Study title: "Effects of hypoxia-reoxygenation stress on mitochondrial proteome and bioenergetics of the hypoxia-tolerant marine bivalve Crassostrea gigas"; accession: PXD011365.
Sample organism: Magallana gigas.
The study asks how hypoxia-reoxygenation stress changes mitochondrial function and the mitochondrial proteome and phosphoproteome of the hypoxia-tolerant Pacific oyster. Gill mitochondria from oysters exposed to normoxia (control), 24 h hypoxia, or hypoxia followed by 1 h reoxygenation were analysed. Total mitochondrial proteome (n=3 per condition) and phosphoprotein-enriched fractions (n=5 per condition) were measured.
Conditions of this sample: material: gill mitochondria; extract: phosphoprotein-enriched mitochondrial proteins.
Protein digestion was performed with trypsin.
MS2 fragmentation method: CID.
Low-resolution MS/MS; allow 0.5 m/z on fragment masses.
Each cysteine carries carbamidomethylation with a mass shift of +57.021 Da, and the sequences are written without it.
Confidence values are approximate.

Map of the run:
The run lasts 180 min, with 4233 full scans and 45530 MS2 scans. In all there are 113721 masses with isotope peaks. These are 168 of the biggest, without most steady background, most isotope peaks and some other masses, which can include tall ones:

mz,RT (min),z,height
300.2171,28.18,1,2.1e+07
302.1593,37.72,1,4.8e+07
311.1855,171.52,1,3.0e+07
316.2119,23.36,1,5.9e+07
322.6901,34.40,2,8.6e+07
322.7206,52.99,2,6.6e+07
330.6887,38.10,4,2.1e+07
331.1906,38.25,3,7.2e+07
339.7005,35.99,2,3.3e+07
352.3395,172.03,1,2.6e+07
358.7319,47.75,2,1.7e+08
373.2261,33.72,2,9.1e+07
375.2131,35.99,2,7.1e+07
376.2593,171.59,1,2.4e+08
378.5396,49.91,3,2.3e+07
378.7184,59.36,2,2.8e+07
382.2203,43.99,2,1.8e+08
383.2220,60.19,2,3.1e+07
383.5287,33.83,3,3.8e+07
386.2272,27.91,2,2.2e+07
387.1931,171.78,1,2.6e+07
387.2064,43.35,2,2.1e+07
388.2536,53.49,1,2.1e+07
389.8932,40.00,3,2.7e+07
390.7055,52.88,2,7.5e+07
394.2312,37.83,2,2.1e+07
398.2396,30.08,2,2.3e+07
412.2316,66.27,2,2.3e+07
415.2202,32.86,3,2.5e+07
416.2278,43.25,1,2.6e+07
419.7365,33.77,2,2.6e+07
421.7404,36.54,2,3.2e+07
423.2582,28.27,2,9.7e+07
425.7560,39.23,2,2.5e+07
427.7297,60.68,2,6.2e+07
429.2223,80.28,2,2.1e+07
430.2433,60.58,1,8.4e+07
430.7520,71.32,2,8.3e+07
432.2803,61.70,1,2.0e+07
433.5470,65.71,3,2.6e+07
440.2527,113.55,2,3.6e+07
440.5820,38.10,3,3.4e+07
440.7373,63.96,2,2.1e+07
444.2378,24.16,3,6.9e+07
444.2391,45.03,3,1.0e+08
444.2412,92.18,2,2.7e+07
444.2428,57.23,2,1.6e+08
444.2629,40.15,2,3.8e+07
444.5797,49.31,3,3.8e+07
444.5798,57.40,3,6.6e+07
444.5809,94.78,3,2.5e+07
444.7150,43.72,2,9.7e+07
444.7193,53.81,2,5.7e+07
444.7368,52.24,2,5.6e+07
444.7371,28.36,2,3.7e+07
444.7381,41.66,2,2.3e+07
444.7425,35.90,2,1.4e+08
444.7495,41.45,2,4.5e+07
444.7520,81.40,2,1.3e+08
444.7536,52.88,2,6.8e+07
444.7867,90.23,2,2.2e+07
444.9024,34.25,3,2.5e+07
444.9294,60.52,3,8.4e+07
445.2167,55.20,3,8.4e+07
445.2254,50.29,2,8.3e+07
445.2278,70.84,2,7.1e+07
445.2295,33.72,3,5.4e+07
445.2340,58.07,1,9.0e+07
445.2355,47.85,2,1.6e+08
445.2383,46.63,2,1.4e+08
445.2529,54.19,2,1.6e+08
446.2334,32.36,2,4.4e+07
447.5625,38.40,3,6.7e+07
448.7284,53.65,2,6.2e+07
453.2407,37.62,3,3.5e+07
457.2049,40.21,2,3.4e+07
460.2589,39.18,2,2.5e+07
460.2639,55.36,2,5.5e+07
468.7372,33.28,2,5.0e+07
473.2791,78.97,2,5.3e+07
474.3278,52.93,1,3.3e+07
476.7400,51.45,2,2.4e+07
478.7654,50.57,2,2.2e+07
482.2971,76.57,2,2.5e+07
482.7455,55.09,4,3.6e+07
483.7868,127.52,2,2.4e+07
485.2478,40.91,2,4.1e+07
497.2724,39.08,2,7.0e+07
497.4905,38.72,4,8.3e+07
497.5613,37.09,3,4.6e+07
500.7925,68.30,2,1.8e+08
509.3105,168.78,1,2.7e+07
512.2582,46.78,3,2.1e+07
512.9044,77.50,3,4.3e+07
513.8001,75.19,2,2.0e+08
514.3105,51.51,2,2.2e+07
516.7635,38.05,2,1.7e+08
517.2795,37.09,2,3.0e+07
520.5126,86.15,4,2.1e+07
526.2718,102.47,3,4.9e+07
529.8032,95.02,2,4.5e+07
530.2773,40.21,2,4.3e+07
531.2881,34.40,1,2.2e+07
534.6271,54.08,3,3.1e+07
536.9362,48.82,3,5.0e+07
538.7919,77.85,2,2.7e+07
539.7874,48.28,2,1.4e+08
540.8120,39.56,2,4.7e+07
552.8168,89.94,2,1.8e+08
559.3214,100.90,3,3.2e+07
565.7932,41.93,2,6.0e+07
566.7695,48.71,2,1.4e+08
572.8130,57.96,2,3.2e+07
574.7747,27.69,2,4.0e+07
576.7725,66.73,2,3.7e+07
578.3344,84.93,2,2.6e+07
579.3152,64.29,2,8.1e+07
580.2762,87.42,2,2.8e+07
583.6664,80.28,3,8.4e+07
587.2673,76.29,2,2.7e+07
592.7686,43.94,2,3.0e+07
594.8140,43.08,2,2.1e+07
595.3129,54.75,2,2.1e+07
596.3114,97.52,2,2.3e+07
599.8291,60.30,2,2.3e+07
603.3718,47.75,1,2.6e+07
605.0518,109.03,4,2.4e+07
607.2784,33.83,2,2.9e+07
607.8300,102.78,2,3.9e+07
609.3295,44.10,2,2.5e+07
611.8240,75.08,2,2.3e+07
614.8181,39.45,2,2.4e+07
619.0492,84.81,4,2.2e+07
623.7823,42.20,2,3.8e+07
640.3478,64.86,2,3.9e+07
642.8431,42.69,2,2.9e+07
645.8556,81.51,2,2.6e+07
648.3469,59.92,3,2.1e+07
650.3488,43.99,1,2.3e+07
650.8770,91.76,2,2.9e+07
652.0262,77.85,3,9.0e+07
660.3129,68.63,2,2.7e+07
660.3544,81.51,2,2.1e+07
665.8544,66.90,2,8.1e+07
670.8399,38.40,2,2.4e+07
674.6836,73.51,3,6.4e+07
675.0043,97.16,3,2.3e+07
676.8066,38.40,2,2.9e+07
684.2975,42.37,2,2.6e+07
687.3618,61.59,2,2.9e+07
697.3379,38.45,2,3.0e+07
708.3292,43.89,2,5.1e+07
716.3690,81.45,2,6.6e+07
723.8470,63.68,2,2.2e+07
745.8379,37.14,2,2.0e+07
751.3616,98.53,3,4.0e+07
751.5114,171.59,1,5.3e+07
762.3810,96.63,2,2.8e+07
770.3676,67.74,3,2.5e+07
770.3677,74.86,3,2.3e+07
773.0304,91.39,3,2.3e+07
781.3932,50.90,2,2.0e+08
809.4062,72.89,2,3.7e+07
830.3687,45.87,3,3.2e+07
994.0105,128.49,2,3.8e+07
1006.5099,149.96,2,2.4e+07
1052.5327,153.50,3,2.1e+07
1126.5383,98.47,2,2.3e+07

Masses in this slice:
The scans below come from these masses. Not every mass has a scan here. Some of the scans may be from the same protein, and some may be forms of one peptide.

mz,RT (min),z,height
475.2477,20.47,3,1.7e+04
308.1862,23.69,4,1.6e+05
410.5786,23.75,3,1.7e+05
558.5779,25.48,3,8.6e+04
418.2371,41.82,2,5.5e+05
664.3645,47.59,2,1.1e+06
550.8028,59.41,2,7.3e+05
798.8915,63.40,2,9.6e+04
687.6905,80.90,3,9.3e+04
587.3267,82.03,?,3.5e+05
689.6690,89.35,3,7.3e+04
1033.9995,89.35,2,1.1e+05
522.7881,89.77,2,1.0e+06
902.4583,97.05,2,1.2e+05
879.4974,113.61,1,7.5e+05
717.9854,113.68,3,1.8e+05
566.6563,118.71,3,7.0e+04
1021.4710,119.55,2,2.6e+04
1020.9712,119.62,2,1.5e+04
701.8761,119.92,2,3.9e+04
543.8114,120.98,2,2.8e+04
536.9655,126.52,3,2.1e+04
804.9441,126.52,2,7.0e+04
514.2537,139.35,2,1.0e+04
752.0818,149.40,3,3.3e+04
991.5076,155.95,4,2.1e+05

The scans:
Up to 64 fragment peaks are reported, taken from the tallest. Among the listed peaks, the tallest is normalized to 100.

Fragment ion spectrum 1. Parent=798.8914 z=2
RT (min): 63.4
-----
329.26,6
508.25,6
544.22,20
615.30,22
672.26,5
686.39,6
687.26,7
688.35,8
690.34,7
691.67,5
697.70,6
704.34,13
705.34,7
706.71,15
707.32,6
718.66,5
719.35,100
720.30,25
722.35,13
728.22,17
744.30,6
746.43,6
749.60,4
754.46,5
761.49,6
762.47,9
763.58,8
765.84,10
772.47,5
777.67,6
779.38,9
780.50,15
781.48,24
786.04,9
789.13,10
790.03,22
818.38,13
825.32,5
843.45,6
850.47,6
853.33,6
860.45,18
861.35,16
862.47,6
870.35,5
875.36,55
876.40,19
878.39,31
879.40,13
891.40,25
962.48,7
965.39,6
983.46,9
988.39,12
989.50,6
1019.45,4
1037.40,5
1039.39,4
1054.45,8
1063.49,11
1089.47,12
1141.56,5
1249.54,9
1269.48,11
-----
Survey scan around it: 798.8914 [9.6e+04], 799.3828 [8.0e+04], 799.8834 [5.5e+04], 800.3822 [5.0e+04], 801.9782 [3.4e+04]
Top hit: TNYETLGVPSTASEK - good
Peak assignments: 719.35 is y7; 818.38 is y8 +V; 875.36 is y9 +G; 988.39 is y10 +L; 1089.47 is y11 +T; 508.25 is b4; 722.35 is b6 +TL; 779.38 is b7 +G; 878.39 is b8 +V; 704.34 is b6-H2O; 860.45 is b8-H2O; 850.47 is a8; 790.03 is prec-H2O++; 720.30 is y7 M+1; 876.40 is y9 M+1; 879.40 is b8 M+1; 989.50 is y10 M+1

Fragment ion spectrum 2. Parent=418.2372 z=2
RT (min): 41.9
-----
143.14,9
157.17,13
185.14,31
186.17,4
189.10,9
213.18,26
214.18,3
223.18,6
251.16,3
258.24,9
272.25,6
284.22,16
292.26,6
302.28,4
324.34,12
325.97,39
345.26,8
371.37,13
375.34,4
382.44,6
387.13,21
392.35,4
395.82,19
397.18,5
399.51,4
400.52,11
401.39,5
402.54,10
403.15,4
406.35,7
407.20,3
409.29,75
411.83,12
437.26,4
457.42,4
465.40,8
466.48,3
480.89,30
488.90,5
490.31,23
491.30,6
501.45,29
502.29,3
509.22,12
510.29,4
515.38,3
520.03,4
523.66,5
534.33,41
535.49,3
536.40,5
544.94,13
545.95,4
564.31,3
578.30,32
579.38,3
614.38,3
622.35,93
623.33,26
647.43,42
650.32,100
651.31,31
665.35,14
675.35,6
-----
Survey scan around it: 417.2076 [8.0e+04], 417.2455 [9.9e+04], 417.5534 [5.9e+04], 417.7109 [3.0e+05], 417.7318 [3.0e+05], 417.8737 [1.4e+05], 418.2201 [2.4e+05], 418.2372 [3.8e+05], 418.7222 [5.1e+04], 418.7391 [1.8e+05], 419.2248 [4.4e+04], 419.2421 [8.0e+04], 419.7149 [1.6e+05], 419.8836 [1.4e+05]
Top hit: TSLYVPR - good
Peak assignments: 272.25 is y2 +PR; 371.37 is y3 +V; 534.33 is y4 +Y; 647.43 is y5 +L; 324.34 is y5++; 189.10 is b2 +TS; 302.28 is b3 +L; 465.40 is b4 +Y; 564.31 is b5 +V; 157.17 is y1-H2O; 284.22 is b3-H2O; 409.29 is prec-H2O++; 466.48 is b4 M+1; 535.49 is y4 M+1

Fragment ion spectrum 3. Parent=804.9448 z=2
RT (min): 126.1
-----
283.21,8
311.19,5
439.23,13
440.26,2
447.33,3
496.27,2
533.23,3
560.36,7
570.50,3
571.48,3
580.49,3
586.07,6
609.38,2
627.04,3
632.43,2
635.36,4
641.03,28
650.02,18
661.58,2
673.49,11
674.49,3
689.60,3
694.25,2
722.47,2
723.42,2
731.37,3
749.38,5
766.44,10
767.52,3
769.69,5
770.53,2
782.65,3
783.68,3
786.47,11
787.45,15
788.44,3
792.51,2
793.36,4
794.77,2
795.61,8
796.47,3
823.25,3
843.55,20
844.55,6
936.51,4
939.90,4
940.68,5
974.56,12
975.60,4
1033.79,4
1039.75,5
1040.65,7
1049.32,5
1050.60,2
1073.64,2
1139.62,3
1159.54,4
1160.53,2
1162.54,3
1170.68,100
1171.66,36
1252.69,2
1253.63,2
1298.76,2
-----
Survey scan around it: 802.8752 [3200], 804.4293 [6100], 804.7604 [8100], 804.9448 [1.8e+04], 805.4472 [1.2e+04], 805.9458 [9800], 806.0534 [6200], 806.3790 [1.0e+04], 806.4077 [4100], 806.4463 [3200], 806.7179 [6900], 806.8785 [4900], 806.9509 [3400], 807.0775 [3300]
Top hit: FYQPVMGIILQTAK - firm
Peak assignments: 447.33 is y4; 560.36 is y5 +L; 673.49 is y6 +I; 786.47 is y7 +I; 843.55 is y8 +G; 974.56 is y9 +M; 1073.64 is y10 +V; 1170.68 is y11 +P; 1298.76 is y12 +Q; 650.02 is y12++; 311.19 is b2 +FY; 439.23 is b3 +Q; 635.36 is b5 +PV; 766.44 is b6 +M; 936.51 is b8 +GI; 641.03 is y12-H2O++; 749.38 is b6-NH3; 283.21 is a2; 440.26 is b3 M+1; 674.49 is y6 M+1; 767.52 is b6 M+1; 844.55 is y8 M+1; 975.60 is y9 M+1; 1171.66 is y11 M+1

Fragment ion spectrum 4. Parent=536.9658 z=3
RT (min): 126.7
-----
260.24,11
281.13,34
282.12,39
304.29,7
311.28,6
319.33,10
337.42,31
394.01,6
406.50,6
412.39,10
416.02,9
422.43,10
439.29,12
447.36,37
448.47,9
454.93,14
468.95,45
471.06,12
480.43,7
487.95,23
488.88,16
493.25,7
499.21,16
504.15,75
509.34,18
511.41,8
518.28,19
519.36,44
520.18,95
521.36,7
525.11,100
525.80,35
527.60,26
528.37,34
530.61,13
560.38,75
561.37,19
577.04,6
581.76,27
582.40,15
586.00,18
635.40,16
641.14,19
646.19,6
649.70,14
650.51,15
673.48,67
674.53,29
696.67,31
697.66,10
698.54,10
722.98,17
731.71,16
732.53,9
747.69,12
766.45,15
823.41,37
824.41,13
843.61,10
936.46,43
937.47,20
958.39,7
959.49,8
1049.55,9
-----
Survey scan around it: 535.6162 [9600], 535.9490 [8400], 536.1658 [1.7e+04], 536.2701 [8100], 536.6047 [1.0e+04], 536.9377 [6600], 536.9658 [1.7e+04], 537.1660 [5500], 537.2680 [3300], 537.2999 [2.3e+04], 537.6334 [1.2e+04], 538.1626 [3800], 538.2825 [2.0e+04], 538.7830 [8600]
The same neutral mass as scan 3, at another charge. Recurring here: scan 3's b3, b5, b6, b8, y4, y5, y6 and y8.
Top hit: FYQPVMGIILQTAK - firm
Peak assignments: 319.33 is y3 +TAK; 447.36 is y4 +Q; 560.38 is y5 +L; 673.48 is y6 +I; 337.42 is y6++; 394.01 is y7++ +I; 843.61 is y8 +G; 422.43 is y8++; 487.95 is y9++ +M; 586.00 is y11++ +PV; 311.28 is b2 +FY; 439.29 is b3 +Q; 635.40 is b5 +PV; 766.45 is b6 +M; 823.41 is b7 +G; 412.39 is b7++; 936.46 is b8 +I; 468.95 is b8++; 1049.55 is b9 +I; 525.11 is b9++; 581.76 is b10++ +L; 646.19 is b11++ +Q; 696.67 is b12++ +T; 577.04 is y11-H2O++; 518.28 is b4-H2O; 448.47 is y4 M+1; 561.37 is y5 M+1; 674.53 is y6 M+1; 824.41 is b7 M+1; 937.47 is b8 M+1

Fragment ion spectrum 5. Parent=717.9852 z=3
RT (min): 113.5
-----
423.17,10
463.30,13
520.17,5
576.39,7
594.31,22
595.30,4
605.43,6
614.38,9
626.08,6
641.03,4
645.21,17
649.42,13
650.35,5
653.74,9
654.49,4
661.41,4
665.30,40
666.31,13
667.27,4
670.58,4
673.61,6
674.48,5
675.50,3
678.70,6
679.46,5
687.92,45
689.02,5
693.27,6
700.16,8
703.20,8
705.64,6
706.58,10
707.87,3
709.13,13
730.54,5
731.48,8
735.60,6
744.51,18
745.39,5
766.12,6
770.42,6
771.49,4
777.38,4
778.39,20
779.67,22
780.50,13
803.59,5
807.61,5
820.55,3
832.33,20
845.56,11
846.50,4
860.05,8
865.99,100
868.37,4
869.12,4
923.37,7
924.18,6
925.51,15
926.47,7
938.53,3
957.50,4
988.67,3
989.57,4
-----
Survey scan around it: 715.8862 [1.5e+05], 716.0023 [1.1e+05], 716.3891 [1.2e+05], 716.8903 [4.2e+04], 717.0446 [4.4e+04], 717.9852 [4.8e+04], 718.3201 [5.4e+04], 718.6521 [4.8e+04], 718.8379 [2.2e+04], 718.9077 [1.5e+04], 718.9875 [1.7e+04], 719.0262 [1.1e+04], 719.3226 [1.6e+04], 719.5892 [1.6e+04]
Top hit: (ac)-AGHDPEKFDGMFLAMCQR - firm
Peak assignments: 463.30 is y3 +CQR; 594.31 is y4 +M; 665.30 is y5 +A; 778.39 is y6 +L; 925.51 is y7 +F; 423.17 is b4; 649.42 is b6 +PE; 777.38 is b7 +K; 614.38 is b11++; 687.92 is b12++ +F; 744.51 is b13++ +L; 845.56 is b15++ +AM; 595.30 is y4 M+1; 650.35 is b6 M+1; 666.31 is y5 M+1; 926.47 is y7 M+1

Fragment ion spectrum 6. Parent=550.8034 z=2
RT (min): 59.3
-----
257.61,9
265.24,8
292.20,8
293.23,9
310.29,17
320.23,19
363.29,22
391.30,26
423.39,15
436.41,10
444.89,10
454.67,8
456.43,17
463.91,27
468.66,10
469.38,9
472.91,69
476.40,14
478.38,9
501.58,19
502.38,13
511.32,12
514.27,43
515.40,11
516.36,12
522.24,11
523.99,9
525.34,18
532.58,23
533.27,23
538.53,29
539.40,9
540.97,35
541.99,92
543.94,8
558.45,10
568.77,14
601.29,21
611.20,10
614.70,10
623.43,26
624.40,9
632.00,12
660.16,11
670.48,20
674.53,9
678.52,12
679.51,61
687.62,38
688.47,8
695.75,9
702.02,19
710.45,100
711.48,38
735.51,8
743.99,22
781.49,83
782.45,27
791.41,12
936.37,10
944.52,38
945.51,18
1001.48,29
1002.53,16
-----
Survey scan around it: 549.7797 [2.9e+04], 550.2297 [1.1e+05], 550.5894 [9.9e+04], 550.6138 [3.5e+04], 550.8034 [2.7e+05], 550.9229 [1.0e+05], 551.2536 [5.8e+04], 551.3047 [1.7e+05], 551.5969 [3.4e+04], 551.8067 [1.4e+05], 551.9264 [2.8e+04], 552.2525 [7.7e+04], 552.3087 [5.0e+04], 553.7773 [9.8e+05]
Top hit: VGYASTVLYK - firm
Peak assignments: 310.29 is y2 +YK; 423.39 is y3 +L; 522.24 is y4 +V; 623.43 is y5 +T; 710.45 is y6 +S; 781.49 is y7 +A; 944.52 is y8 +Y; 472.91 is y8++; 1001.48 is y9 +G; 320.23 is b3 +VGY; 791.41 is b8; 293.23 is y2-NH3; 363.29 is a4; 391.30 is b4 or y7++; 541.99 is prec-H2O++; 624.40 is y5 M+1; 711.48 is y6 M+1; 782.45 is y7 M+1; 945.51 is y8 M+1; 1002.53 is y9 M+1

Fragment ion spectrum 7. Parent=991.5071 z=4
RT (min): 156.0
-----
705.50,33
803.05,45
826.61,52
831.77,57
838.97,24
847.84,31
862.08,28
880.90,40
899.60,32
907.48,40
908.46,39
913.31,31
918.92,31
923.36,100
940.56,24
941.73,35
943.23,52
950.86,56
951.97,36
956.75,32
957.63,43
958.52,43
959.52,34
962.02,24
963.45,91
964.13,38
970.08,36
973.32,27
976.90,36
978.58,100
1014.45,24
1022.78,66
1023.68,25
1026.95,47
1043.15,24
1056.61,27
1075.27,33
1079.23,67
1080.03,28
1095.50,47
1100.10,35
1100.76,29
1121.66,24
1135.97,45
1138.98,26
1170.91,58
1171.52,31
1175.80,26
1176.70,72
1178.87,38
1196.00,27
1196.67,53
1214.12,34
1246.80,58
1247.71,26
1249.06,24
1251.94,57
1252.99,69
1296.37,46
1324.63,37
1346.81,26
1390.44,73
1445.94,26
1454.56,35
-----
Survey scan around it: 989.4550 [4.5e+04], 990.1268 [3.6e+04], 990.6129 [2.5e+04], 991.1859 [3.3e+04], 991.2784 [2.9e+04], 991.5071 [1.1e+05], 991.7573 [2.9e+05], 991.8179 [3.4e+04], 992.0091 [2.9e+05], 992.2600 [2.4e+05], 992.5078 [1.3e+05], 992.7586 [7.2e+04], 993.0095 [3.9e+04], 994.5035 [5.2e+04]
Top hit: LPLINDGYAVQSTSYALLAHINHFGATTSSDSTSGLIK - firm
Peak assignments: 705.50 is y7; 907.48 is y9 +SD; 1095.50 is y11 +TS; 1196.67 is y12 +T; 1324.63 is y14 +GA; 862.08 is y17++ +NHF; 1022.78 is y20++ +AHI; 1079.23 is y21++ +L; 1135.97 is y22++ +L; 1171.52 is y23++ +A; 1252.99 is y24++ +Y; 1296.37 is y25++ +S; 1346.81 is y26++ +T; 1390.44 is y27++ +S; 1454.56 is y28++ +Q; 970.08 is y28+++; 957.63 is b9; 1056.61 is b10 +V; 1246.80 is b23++; 940.56 is b9-NH3

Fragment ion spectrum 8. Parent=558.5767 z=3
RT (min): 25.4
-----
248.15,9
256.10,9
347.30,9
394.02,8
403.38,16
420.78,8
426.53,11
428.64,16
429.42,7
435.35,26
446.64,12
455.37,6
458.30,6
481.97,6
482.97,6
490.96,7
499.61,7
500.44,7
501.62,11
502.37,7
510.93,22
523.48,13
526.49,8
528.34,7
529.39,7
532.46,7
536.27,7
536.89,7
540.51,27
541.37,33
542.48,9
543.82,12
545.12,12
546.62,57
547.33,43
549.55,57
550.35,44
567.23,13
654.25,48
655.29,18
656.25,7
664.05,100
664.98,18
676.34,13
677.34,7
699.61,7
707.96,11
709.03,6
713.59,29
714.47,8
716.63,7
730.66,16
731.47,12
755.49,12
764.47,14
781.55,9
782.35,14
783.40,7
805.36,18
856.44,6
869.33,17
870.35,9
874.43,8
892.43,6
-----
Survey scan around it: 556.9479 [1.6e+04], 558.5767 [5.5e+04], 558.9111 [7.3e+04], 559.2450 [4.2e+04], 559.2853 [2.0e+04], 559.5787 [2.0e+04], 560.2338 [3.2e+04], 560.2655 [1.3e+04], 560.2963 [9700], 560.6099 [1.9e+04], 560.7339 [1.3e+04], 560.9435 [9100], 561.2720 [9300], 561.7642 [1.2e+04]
Top hit: IKDTSMESQSCMEK - firm
Peak assignments: 567.23 is y4; 654.25 is y5 +S; 782.35 is y6 +Q; 869.33 is y7 +S; 435.35 is y7++; 499.61 is y8++ +E; 458.30 is b4; 676.34 is b6 +SM; 805.36 is b7 +E; 403.38 is b7++; 892.43 is b8 +S; 446.64 is b8++; 510.93 is b9++ +Q; 764.47 is b13++; 707.96 is y12-H2O++; 528.34 is b5-NH3; 874.43 is b8-H2O; 755.49 is b13-H2O++; 655.29 is y5 M+1; 677.34 is b6 M+1; 783.40 is y6 M+1; 870.35 is y7 M+1

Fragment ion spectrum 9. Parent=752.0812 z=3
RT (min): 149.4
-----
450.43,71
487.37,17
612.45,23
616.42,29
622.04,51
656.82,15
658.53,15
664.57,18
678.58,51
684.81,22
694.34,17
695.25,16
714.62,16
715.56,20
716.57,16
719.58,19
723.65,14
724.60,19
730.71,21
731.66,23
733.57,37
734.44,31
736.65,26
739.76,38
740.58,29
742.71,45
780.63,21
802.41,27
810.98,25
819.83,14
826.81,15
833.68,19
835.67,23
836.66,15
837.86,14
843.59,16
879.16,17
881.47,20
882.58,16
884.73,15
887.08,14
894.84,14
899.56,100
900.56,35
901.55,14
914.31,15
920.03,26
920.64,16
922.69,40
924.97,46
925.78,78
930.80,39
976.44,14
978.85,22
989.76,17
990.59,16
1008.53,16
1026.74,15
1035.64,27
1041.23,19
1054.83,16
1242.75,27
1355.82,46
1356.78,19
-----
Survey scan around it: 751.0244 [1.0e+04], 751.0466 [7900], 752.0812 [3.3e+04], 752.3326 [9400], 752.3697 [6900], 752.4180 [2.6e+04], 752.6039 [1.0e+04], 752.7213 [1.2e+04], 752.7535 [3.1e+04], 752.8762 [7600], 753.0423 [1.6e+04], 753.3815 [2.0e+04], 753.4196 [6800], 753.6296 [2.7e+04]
Top hit: ALLLSSEDLGKDLPSVEALQR - firm
Peak assignments: 487.37 is y4; 616.42 is y5 +E; 715.56 is y6 +V; 802.41 is y7 +S; 899.56 is y8 +P; 450.43 is y8++; 835.67 is y15++; 879.16 is y16++ +S; 922.69 is y17++ +S; 1035.64 is y19++ +LL; 714.62 is b7; 1242.75 is b12; 622.04 is b12++; 1355.82 is b13 +L; 678.58 is b13++; 884.73 is b17++; 920.03 is b18++ +A; 810.98 is b16-H2O++; 900.56 is y8 M+1; 1356.78 is b13 M+1

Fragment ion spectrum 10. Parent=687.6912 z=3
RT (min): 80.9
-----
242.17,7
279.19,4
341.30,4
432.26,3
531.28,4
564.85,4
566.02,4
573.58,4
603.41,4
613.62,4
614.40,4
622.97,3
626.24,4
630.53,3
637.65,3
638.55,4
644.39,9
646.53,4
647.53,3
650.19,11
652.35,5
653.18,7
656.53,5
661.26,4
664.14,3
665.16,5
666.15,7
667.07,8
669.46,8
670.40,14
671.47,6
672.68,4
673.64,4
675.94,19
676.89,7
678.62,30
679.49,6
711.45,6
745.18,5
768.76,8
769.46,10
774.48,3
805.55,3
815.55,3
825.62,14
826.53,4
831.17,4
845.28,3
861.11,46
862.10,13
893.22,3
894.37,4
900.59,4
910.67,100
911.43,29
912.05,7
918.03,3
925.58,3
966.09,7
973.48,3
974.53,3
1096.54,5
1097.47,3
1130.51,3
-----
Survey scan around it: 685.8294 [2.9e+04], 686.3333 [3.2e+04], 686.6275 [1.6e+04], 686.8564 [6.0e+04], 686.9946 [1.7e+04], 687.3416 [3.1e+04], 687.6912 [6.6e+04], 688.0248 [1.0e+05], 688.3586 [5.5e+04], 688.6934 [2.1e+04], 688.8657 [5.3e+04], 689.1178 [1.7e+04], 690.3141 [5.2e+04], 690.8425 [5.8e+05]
Top hit: LQVALDESYRDPTNLQAK - firm
Peak assignments: 603.41 is y10++; 711.45 is y12++ +ES; 768.76 is y13++ +D; 825.62 is y14++ +L; 861.11 is y15++ +A; 910.67 is y16++ +V; 974.53 is y17++ +Q; 650.19 is y17+++; 242.17 is b2 +LQ; 341.30 is b3 +V; 769.46 is b7; 644.39 is y17-H2O+++ or y17-NH3+++

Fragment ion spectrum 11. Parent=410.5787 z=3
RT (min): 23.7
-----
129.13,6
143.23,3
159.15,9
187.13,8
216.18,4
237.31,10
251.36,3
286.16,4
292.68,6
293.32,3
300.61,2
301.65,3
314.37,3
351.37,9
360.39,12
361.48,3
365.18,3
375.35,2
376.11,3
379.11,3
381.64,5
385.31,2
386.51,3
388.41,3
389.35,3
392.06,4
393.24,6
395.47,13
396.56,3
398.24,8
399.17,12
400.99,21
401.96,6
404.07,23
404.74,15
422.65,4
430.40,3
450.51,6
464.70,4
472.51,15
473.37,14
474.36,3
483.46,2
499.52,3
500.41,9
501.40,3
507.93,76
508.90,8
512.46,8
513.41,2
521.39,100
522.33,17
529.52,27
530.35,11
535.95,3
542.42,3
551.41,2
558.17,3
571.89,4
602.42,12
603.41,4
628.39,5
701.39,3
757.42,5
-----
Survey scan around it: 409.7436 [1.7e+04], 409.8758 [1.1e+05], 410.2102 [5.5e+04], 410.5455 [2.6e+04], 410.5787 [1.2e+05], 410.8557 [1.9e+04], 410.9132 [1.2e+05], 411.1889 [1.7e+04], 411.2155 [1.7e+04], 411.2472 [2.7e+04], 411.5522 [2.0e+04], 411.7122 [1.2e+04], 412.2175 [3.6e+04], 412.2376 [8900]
Top hit: SKDVVVEIGRK - firm
Peak assignments: 360.39 is y3 +GRK; 237.31 is y4++ +I; 602.42 is y5 +E; 701.39 is y6 +V; 351.37 is y6++; 400.99 is y7++ +V; 450.51 is y8++ +V; 507.93 is y9++ +D; 216.18 is b2 +SK; 430.40 is b4 +DV; 529.52 is b5 +V; 628.39 is b6 +V; 757.42 is b7 +E; 404.74 is prec-H2O+++; 361.48 is y3 M+1; 530.35 is b5 M+1; 603.41 is y5 M+1

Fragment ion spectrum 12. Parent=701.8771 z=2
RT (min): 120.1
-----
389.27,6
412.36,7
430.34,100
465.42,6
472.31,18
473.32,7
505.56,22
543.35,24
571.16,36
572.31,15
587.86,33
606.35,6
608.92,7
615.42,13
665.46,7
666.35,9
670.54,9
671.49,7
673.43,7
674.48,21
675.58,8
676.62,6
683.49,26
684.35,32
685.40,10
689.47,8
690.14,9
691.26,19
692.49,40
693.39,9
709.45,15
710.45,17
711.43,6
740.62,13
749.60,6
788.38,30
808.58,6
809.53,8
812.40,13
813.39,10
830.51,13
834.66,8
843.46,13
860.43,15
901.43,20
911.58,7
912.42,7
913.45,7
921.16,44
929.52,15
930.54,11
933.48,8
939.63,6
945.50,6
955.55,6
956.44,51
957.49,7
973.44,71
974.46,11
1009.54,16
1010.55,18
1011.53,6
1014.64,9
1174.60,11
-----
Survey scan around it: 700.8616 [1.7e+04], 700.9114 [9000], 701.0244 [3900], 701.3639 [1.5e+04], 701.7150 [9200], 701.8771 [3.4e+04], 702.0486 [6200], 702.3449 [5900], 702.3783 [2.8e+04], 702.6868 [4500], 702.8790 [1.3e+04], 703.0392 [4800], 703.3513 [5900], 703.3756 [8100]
Top hit: VECLLNMLPSVK - firm
Peak assignments: 430.34 is y4; 543.35 is y5 +L; 674.48 is y6 +M; 788.38 is y7 +N; 901.43 is y8 +L; 1014.64 is y9 +L; 1174.60 is y10 +C; 587.86 is y10++; 389.27 is b3 +VEC; 615.42 is b5 +LL; 860.43 is b7 +NM; 973.44 is b8 +L; 412.36 is y4-H2O; 843.46 is b7-NH3; 955.55 is b8-H2O; 956.44 is b8-NH3; 945.50 is a8; 692.49 is prec-H2O++; 675.58 is y6 M+1; 957.49 is b8-NH3 M+1; 974.46 is b8 M+1

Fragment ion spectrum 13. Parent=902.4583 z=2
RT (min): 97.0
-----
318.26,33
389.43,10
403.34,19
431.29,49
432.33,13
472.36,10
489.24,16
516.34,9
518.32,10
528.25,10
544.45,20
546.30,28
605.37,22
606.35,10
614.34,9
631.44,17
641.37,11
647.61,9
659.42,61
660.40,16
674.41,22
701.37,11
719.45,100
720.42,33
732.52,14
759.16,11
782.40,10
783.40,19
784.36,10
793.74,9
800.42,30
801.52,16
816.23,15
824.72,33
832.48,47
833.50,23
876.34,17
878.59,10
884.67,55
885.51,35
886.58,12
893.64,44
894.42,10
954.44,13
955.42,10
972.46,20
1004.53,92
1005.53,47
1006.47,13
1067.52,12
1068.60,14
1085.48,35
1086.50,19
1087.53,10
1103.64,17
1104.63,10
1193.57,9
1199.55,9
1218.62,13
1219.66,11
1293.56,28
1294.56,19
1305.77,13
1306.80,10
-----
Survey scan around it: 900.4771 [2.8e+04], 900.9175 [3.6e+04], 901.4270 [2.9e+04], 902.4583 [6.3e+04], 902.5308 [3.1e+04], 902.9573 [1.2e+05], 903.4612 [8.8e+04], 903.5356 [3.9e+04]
Top hit: GVLNDSDVTAINSEITR - firm
Peak assignments: 518.32 is y4; 605.37 is y5 +S; 719.45 is y6 +N; 832.48 is y7 +I; 1004.53 is y9 +TA; 1103.64 is y10 +V; 1218.62 is y11 +D; 1305.77 is y12 +S; 824.72 is y15++ +LND; 701.37 is b7; 800.42 is b8 +V; 972.46 is b10 +TA; 1085.48 is b11 +I; 1199.55 is b12 +N; 782.40 is b8-H2O; 783.40 is b8-NH3; 954.44 is b10-H2O; 1067.52 is b11-H2O; 1068.60 is b11-NH3; 893.64 is prec-H2O++; 606.35 is y5 M+1; 720.42 is y6 M+1; 784.36 is b8-NH3 M+1; 801.52 is b8 M+1; 833.50 is y7 M+1; 1005.53 is y9 M+1; 1086.50 is b11 M+1; 1104.63 is y10 M+1; 1219.66 is y11 M+1; 1306.80 is y12 M+1

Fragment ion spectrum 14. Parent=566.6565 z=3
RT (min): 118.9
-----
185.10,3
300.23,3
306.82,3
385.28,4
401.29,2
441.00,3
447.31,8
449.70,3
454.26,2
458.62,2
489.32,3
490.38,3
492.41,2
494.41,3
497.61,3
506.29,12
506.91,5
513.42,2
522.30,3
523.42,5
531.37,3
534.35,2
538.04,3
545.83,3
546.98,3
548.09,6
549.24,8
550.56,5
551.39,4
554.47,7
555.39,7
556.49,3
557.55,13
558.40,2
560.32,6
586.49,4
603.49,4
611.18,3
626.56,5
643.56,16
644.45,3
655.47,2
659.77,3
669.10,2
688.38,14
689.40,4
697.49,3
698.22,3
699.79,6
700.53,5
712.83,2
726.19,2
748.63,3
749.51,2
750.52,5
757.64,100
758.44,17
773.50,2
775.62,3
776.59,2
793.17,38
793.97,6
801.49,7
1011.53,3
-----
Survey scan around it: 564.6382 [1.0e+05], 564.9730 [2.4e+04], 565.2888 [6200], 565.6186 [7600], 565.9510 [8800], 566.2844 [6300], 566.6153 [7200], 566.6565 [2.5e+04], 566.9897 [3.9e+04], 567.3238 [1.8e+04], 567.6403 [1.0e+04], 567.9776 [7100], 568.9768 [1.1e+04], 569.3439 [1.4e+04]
Top hit: IADINALADKLISQGR - firm
Peak assignments: 447.31 is y4; 560.32 is y5 +I; 801.49 is y7 +KL; 494.41 is y9++ +AD; 586.49 is y11++ +AL; 643.56 is y12++ +N; 757.64 is y14++ +DI; 793.17 is y15++ +A; 185.10 is b2 +IA; 300.23 is b3 +D

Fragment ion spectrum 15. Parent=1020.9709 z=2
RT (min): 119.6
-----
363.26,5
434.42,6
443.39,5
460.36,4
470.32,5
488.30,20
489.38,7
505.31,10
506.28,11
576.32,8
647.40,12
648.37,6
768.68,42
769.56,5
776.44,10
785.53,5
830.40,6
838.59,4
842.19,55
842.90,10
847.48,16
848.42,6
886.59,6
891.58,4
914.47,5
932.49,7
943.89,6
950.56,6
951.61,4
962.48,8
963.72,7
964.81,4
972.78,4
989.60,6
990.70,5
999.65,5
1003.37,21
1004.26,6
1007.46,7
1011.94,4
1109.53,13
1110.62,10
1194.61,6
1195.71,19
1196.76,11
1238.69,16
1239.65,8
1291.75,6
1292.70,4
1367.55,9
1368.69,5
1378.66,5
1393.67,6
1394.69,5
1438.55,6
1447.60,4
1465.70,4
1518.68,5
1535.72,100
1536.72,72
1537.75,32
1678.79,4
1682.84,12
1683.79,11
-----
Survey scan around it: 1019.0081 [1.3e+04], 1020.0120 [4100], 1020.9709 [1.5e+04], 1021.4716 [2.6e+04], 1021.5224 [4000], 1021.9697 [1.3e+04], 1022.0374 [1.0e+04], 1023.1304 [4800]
Top hit: TGTVFPAEEFDAEAAAAGMR - firm
Peak assignments: 363.26 is y3 +GMR; 505.31 is y5 +AA; 576.32 is y6 +A; 647.40 is y7 +A; 776.44 is y8 +E; 847.48 is y9 +A; 962.48 is y10 +D; 1109.53 is y11 +F; 1238.69 is y12 +E; 1367.55 is y13 +E; 1438.55 is y14 +A; 1535.72 is y15 +P; 768.68 is y15++; 1682.84 is y16 +F; 842.19 is y16++; 891.58 is y17++ +V; 506.28 is b5; 932.49 is b9; 1194.61 is b11 +FD; 1394.69 is b13 +AE; 1465.70 is b14 +A; 1678.79 is b17 +AAA; 830.40 is y9-NH3; 785.53 is b8-H2O; 914.47 is b9-H2O; 1447.60 is b14-H2O; 488.30 is b5-H2O or y5-NH3; 1011.94 is prec-H2O++; 648.37 is y7 M+1; 848.42 is y9 M+1; 1110.62 is y11 M+1; 1239.65 is y12 M+1; 1368.69 is y13 M+1; 1683.79 is y16 M+1

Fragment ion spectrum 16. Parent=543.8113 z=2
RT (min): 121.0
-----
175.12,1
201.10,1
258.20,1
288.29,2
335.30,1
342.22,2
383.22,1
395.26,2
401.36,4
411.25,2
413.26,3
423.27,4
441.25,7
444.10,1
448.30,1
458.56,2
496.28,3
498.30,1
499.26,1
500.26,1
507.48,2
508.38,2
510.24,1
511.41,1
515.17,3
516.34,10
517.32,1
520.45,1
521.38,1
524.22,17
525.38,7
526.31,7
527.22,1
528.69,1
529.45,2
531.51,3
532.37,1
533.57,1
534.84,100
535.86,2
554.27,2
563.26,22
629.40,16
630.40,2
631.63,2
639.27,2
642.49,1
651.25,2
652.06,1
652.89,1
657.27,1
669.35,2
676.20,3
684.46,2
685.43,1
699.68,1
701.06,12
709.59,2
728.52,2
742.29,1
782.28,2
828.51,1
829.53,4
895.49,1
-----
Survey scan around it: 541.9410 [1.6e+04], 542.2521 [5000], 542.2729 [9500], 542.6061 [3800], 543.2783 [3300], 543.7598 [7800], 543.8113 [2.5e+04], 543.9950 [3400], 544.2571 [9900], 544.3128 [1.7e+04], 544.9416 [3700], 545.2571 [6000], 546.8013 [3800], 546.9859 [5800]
Top hit: QETVLDLLR - firm
Peak assignments: 288.29 is y2 +LR; 401.36 is y3 +L; 516.34 is y4 +D; 629.40 is y5 +L; 728.52 is y6 +V; 829.53 is y7 +T; 441.25 is b4-NH3; 669.35 is b6-NH3; 534.84 is prec-H2O++; 517.32 is y4 M+1; 630.40 is y5 M+1

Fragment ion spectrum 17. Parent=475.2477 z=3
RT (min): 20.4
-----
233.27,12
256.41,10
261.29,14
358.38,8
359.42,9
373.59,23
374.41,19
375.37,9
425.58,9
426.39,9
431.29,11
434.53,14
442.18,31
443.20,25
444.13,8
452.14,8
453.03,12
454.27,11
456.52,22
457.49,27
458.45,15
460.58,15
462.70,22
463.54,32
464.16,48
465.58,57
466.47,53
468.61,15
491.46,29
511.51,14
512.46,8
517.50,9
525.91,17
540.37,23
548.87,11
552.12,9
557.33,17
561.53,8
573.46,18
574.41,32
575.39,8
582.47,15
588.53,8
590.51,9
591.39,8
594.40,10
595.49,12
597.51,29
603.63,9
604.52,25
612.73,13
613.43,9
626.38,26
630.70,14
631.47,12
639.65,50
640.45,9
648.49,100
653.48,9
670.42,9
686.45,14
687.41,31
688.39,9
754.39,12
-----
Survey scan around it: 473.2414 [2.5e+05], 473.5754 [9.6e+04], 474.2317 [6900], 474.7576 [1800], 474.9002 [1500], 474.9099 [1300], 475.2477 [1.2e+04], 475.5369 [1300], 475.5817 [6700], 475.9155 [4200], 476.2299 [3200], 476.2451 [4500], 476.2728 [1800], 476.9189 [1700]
Top hit: KAQDNLQDHLNK - firm
Peak assignments: 261.29 is y2 +NK; 511.51 is y4 +HL; 626.38 is y5 +D; 754.39 is y6 +Q; 434.53 is y7++ +L; 491.46 is y8++ +N; 548.87 is y9++ +D; 648.49 is y11++ +AQ; 557.33 is b5; 670.42 is b6 +L; 457.49 is b8++ +QD; 525.91 is b9++ +H; 582.47 is b10++ +L; 639.65 is b11++ +N

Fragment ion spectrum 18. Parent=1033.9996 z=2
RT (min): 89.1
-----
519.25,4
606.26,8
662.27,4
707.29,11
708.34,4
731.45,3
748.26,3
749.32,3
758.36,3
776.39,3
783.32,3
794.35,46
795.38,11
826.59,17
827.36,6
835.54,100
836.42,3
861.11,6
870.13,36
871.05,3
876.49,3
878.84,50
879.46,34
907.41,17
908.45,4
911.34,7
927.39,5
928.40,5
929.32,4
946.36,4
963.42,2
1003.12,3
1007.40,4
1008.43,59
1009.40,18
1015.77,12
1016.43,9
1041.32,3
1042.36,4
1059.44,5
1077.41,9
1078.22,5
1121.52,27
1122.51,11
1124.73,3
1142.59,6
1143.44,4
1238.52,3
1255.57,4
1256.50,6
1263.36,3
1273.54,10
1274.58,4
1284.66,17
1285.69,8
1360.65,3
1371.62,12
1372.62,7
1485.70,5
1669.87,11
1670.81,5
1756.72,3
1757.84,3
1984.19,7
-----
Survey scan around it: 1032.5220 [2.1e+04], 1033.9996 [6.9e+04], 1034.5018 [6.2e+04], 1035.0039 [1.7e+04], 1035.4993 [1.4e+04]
Top hit: FYSPSNSYITLSTSTSSPK - firm
Peak assignments: 519.25 is y5; 606.26 is y6 +S; 707.29 is y7 +T; 794.35 is y8 +S; 907.41 is y9 +L; 1008.43 is y10 +T; 1121.52 is y11 +I; 1284.66 is y12 +Y; 1371.62 is y13 +S; 1485.70 is y14 +N; 1669.87 is y16 +PS; 835.54 is y16++; 1756.72 is y17 +S; 878.84 is y17++; 783.32 is b7; 946.36 is b8 +Y; 1059.44 is b9 +I; 1273.54 is b11 +TL; 1360.65 is b12 +S; 776.39 is y8-H2O; 826.59 is y16-H2O++; 870.13 is y17-H2O++; 1041.32 is b9-H2O; 1042.36 is b9-NH3; 1142.59 is b10-H2O; 1255.57 is b11-H2O; 1256.50 is b11-NH3; 708.34 is y7 M+1; 795.38 is y8 M+1; 908.45 is y9 M+1; 1009.40 is y10 M+1; 1122.51 is y11 M+1; 1274.58 is b11 M+1; 1285.69 is y12 M+1; 1372.62 is y13 M+1; 1670.81 is y16 M+1; 1757.84 is y17 M+1

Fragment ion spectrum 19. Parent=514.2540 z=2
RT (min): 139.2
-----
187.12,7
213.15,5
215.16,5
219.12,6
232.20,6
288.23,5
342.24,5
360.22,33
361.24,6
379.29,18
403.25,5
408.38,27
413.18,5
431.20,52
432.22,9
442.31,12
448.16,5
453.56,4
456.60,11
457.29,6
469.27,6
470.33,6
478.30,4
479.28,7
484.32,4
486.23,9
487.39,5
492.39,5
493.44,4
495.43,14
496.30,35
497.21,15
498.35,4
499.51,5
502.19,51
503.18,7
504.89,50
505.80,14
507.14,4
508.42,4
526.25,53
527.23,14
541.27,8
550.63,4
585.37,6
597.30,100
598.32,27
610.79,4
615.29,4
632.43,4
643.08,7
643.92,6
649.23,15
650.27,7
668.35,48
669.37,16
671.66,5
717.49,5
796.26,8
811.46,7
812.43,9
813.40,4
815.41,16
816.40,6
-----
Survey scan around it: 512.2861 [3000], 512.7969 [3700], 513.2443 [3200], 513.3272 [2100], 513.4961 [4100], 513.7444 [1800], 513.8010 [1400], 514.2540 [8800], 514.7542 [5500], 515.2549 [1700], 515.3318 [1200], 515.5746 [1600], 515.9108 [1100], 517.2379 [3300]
Top hit: DPFAAFFGR - firm
Peak assignments: 232.20 is y2 +GR; 379.29 is y3 +F; 526.25 is y4 +F; 597.30 is y5 +A; 668.35 is y6 +A; 815.41 is y7 +F; 408.38 is y7++; 213.15 is b2 +DP; 360.22 is b3 +F; 431.20 is b4 +A; 502.19 is b5 +A; 649.23 is b6 +F; 796.26 is b7 +F; 215.16 is y2-NH3; 413.18 is b4-H2O; 504.89 is prec-H2O++; 432.22 is b4 M+1; 503.18 is b5 M+1; 527.23 is y4 M+1; 598.32 is y5 M+1; 650.27 is b6 M+1; 669.37 is y6 M+1; 816.40 is y7 M+1

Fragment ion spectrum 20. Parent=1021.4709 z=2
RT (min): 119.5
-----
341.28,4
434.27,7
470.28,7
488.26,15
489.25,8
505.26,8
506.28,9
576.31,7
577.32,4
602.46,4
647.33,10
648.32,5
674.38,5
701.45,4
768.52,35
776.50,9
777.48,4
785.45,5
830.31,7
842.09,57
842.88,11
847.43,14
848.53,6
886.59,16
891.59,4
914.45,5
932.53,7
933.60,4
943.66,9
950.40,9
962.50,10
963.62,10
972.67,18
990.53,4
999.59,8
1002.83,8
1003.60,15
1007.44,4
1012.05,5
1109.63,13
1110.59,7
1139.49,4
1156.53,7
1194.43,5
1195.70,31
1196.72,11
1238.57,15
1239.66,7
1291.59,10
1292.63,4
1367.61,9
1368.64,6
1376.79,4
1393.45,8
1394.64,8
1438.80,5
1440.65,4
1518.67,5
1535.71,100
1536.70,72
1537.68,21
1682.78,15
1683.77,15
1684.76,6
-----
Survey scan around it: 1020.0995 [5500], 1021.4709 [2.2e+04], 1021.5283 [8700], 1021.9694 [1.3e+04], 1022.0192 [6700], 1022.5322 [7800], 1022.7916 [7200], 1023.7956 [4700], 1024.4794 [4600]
Top hit: TGTVFPAEEFDAEAAAAGMR with an M+1 precursor - firm
Peak assignments: 434.27 is y4; 505.26 is y5 +A; 576.31 is y6 +A; 647.33 is y7 +A; 776.50 is y8 +E; 847.43 is y9 +A; 962.50 is y10 +D; 1109.63 is y11 +F; 1238.57 is y12 +E; 1367.61 is y13 +E; 1535.71 is y15 +PA; 768.52 is y15++; 1682.78 is y16 +F; 842.09 is y16++; 891.59 is y17++ +V; 506.28 is b5; 674.38 is b7 +PA; 932.53 is b9 +EE; 1194.43 is b11 +FD; 1394.64 is b13 +AE; 830.31 is y9-NH3; 341.28 is b4-H2O; 785.45 is b8-H2O; 914.45 is b9-H2O; 488.26 is b5-H2O or y5-NH3; 1012.05 is prec-H2O++; 648.32 is y7 M+1; 777.48 is y8 M+1; 848.53 is y9 M+1; 933.60 is b9 M+1; 1110.59 is y11 M+1; 1239.66 is y12 M+1; 1368.64 is y13 M+1; 1683.77 is y16 M+1

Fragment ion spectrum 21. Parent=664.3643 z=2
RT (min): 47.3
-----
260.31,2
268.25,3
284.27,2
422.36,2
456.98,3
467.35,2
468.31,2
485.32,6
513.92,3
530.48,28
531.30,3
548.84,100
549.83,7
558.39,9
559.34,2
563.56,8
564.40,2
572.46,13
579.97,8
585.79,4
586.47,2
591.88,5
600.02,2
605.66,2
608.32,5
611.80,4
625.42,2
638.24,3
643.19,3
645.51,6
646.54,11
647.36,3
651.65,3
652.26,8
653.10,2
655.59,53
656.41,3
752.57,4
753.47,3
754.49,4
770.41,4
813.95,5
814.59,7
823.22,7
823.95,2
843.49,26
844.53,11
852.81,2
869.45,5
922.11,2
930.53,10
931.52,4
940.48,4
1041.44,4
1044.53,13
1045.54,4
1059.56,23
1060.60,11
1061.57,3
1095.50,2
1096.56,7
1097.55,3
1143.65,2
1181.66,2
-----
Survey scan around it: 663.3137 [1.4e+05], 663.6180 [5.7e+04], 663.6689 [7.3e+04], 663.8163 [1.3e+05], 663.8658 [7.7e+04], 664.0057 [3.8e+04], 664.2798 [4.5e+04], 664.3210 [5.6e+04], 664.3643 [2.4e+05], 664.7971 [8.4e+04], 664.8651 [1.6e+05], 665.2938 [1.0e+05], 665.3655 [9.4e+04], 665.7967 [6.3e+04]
Top hit: ALVNSPTSPSNLK - firm
Peak assignments: 260.31 is y2 +LK; 558.39 is y5 +PSN; 645.51 is y6 +S; 843.49 is y8 +PT; 930.53 is y9 +S; 1044.53 is y10 +N; 572.46 is y11++ +V; 284.27 is b3 +ALV; 485.32 is b5 +NS; 770.41 is b8 +PTS; 1181.66 is b12; 467.35 is b5-H2O; 468.31 is b5-NH3; 752.57 is b8-H2O; 655.59 is prec-H2O++; 559.34 is y5 M+1; 844.53 is y8 M+1; 931.52 is y9 M+1; 1045.54 is y10 M+1

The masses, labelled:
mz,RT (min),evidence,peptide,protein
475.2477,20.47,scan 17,KAQDNLQDHLNK,"Spectrin beta chain, brain 4 (A0A8W8I7X5)"
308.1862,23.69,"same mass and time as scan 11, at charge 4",SKDVVVEIGRK,Nuclear migration protein nudC (A0A8W8JP01)
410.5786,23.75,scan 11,SKDVVVEIGRK,Nuclear migration protein nudC (A0A8W8JP01)
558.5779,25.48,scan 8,IKDTSMESQSCMEK,CD109 antigen (K1QTV1)
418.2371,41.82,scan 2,TSLYVPR,CD109 antigen (K1QTV1)
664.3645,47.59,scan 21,ALVNSPTSPSNLK,CD109 antigen (K1QTV1)
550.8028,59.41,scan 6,VGYASTVLYK,CD109 antigen (K1QTV1)
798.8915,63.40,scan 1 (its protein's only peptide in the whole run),TNYETLGVPSTASEK,J domain-containing protein (A0A8W8HPC2) (rests on one peptide)
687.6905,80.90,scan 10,LQVALDESYRDPTNLQAK,"Spectrin beta chain, brain 4 (A0A8W8I7X5)"
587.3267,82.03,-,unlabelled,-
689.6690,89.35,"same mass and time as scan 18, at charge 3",FYSPSNSYITLSTSTSSPK,CD109 antigen (K1QTV1)
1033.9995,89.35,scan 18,FYSPSNSYITLSTSTSSPK,CD109 antigen (K1QTV1)
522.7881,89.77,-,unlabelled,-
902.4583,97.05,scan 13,GVLNDSDVTAINSEITR,CARD domain-containing protein (A0A8W8LDD1)
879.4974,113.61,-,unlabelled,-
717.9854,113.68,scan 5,(ac)-AGHDPEKFDGMFLAMCQR,Nuclear migration protein nudC (A0A8W8JP01)
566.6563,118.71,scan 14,IADINALADKLISQGR,"Spectrin beta chain, brain 4 (A0A8W8I7X5)"
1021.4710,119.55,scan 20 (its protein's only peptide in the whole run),TGTVFPAEEFDAEAAAAGMR with an M+1 precursor,Annexin (K1Q5Y3) (rests on one peptide)
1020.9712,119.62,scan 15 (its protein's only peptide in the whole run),TGTVFPAEEFDAEAAAAGMR,Annexin (K1Q5Y3) (rests on one peptide)
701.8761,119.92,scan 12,VECLLNMLPSVK,CARD domain-containing protein (A0A8W8LDD1)
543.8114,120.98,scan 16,QETVLDLLR,CARD domain-containing protein (A0A8W8LDD1)
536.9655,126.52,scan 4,FYQPVMGIILQTAK,Arylformamidase (A0A8W8JWM8)
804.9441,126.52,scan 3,FYQPVMGIILQTAK,Arylformamidase (A0A8W8JWM8)
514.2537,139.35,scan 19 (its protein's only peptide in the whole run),DPFAAFFGR,DnaJ-like protein subfamily B member 3 (K1PFB7) (rests on one peptide)
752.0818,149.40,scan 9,ALLLSSEDLGKDLPSVEALQR,"Spectrin beta chain, brain 4 (A0A8W8I7X5)"
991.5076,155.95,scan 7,LPLINDGYAVQSTSYALLAHINHFGATTSSDSTSGLIK,CD109 antigen (K1QTV1)

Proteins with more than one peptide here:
- Scans 2, 6, 7, 8, 18 and 21: 6 peptides of CD109 antigen (CGI_10023706, K1QTV1, Magallana gigas). These scans cover residues 761-770, 871-889, 900-906, 1567-1580, 1658-1695 and 1873-1885 of its 1997 residues.
- Scans 5 and 11: 2 peptides of Nuclear migration protein nudC (A0A8W8JP01, Magallana gigas). These scans cover residues 2-19 and 202-212 of its 338 residues.
- Scans 9, 10, 14 and 17: 4 peptides of Spectrin beta chain, brain 4 (A0A8W8I7X5, Magallana gigas). These scans cover residues 1788-1799, 2404-2419, 2474-2494 and 2792-2809 of its 4128 residues.
- Scans 12, 13 and 16: 3 peptides of CARD domain-containing protein (A0A8W8LDD1, Magallana gigas). These scans cover residues 581-597, 601-612 and 1386-1394 of its 1397 residues.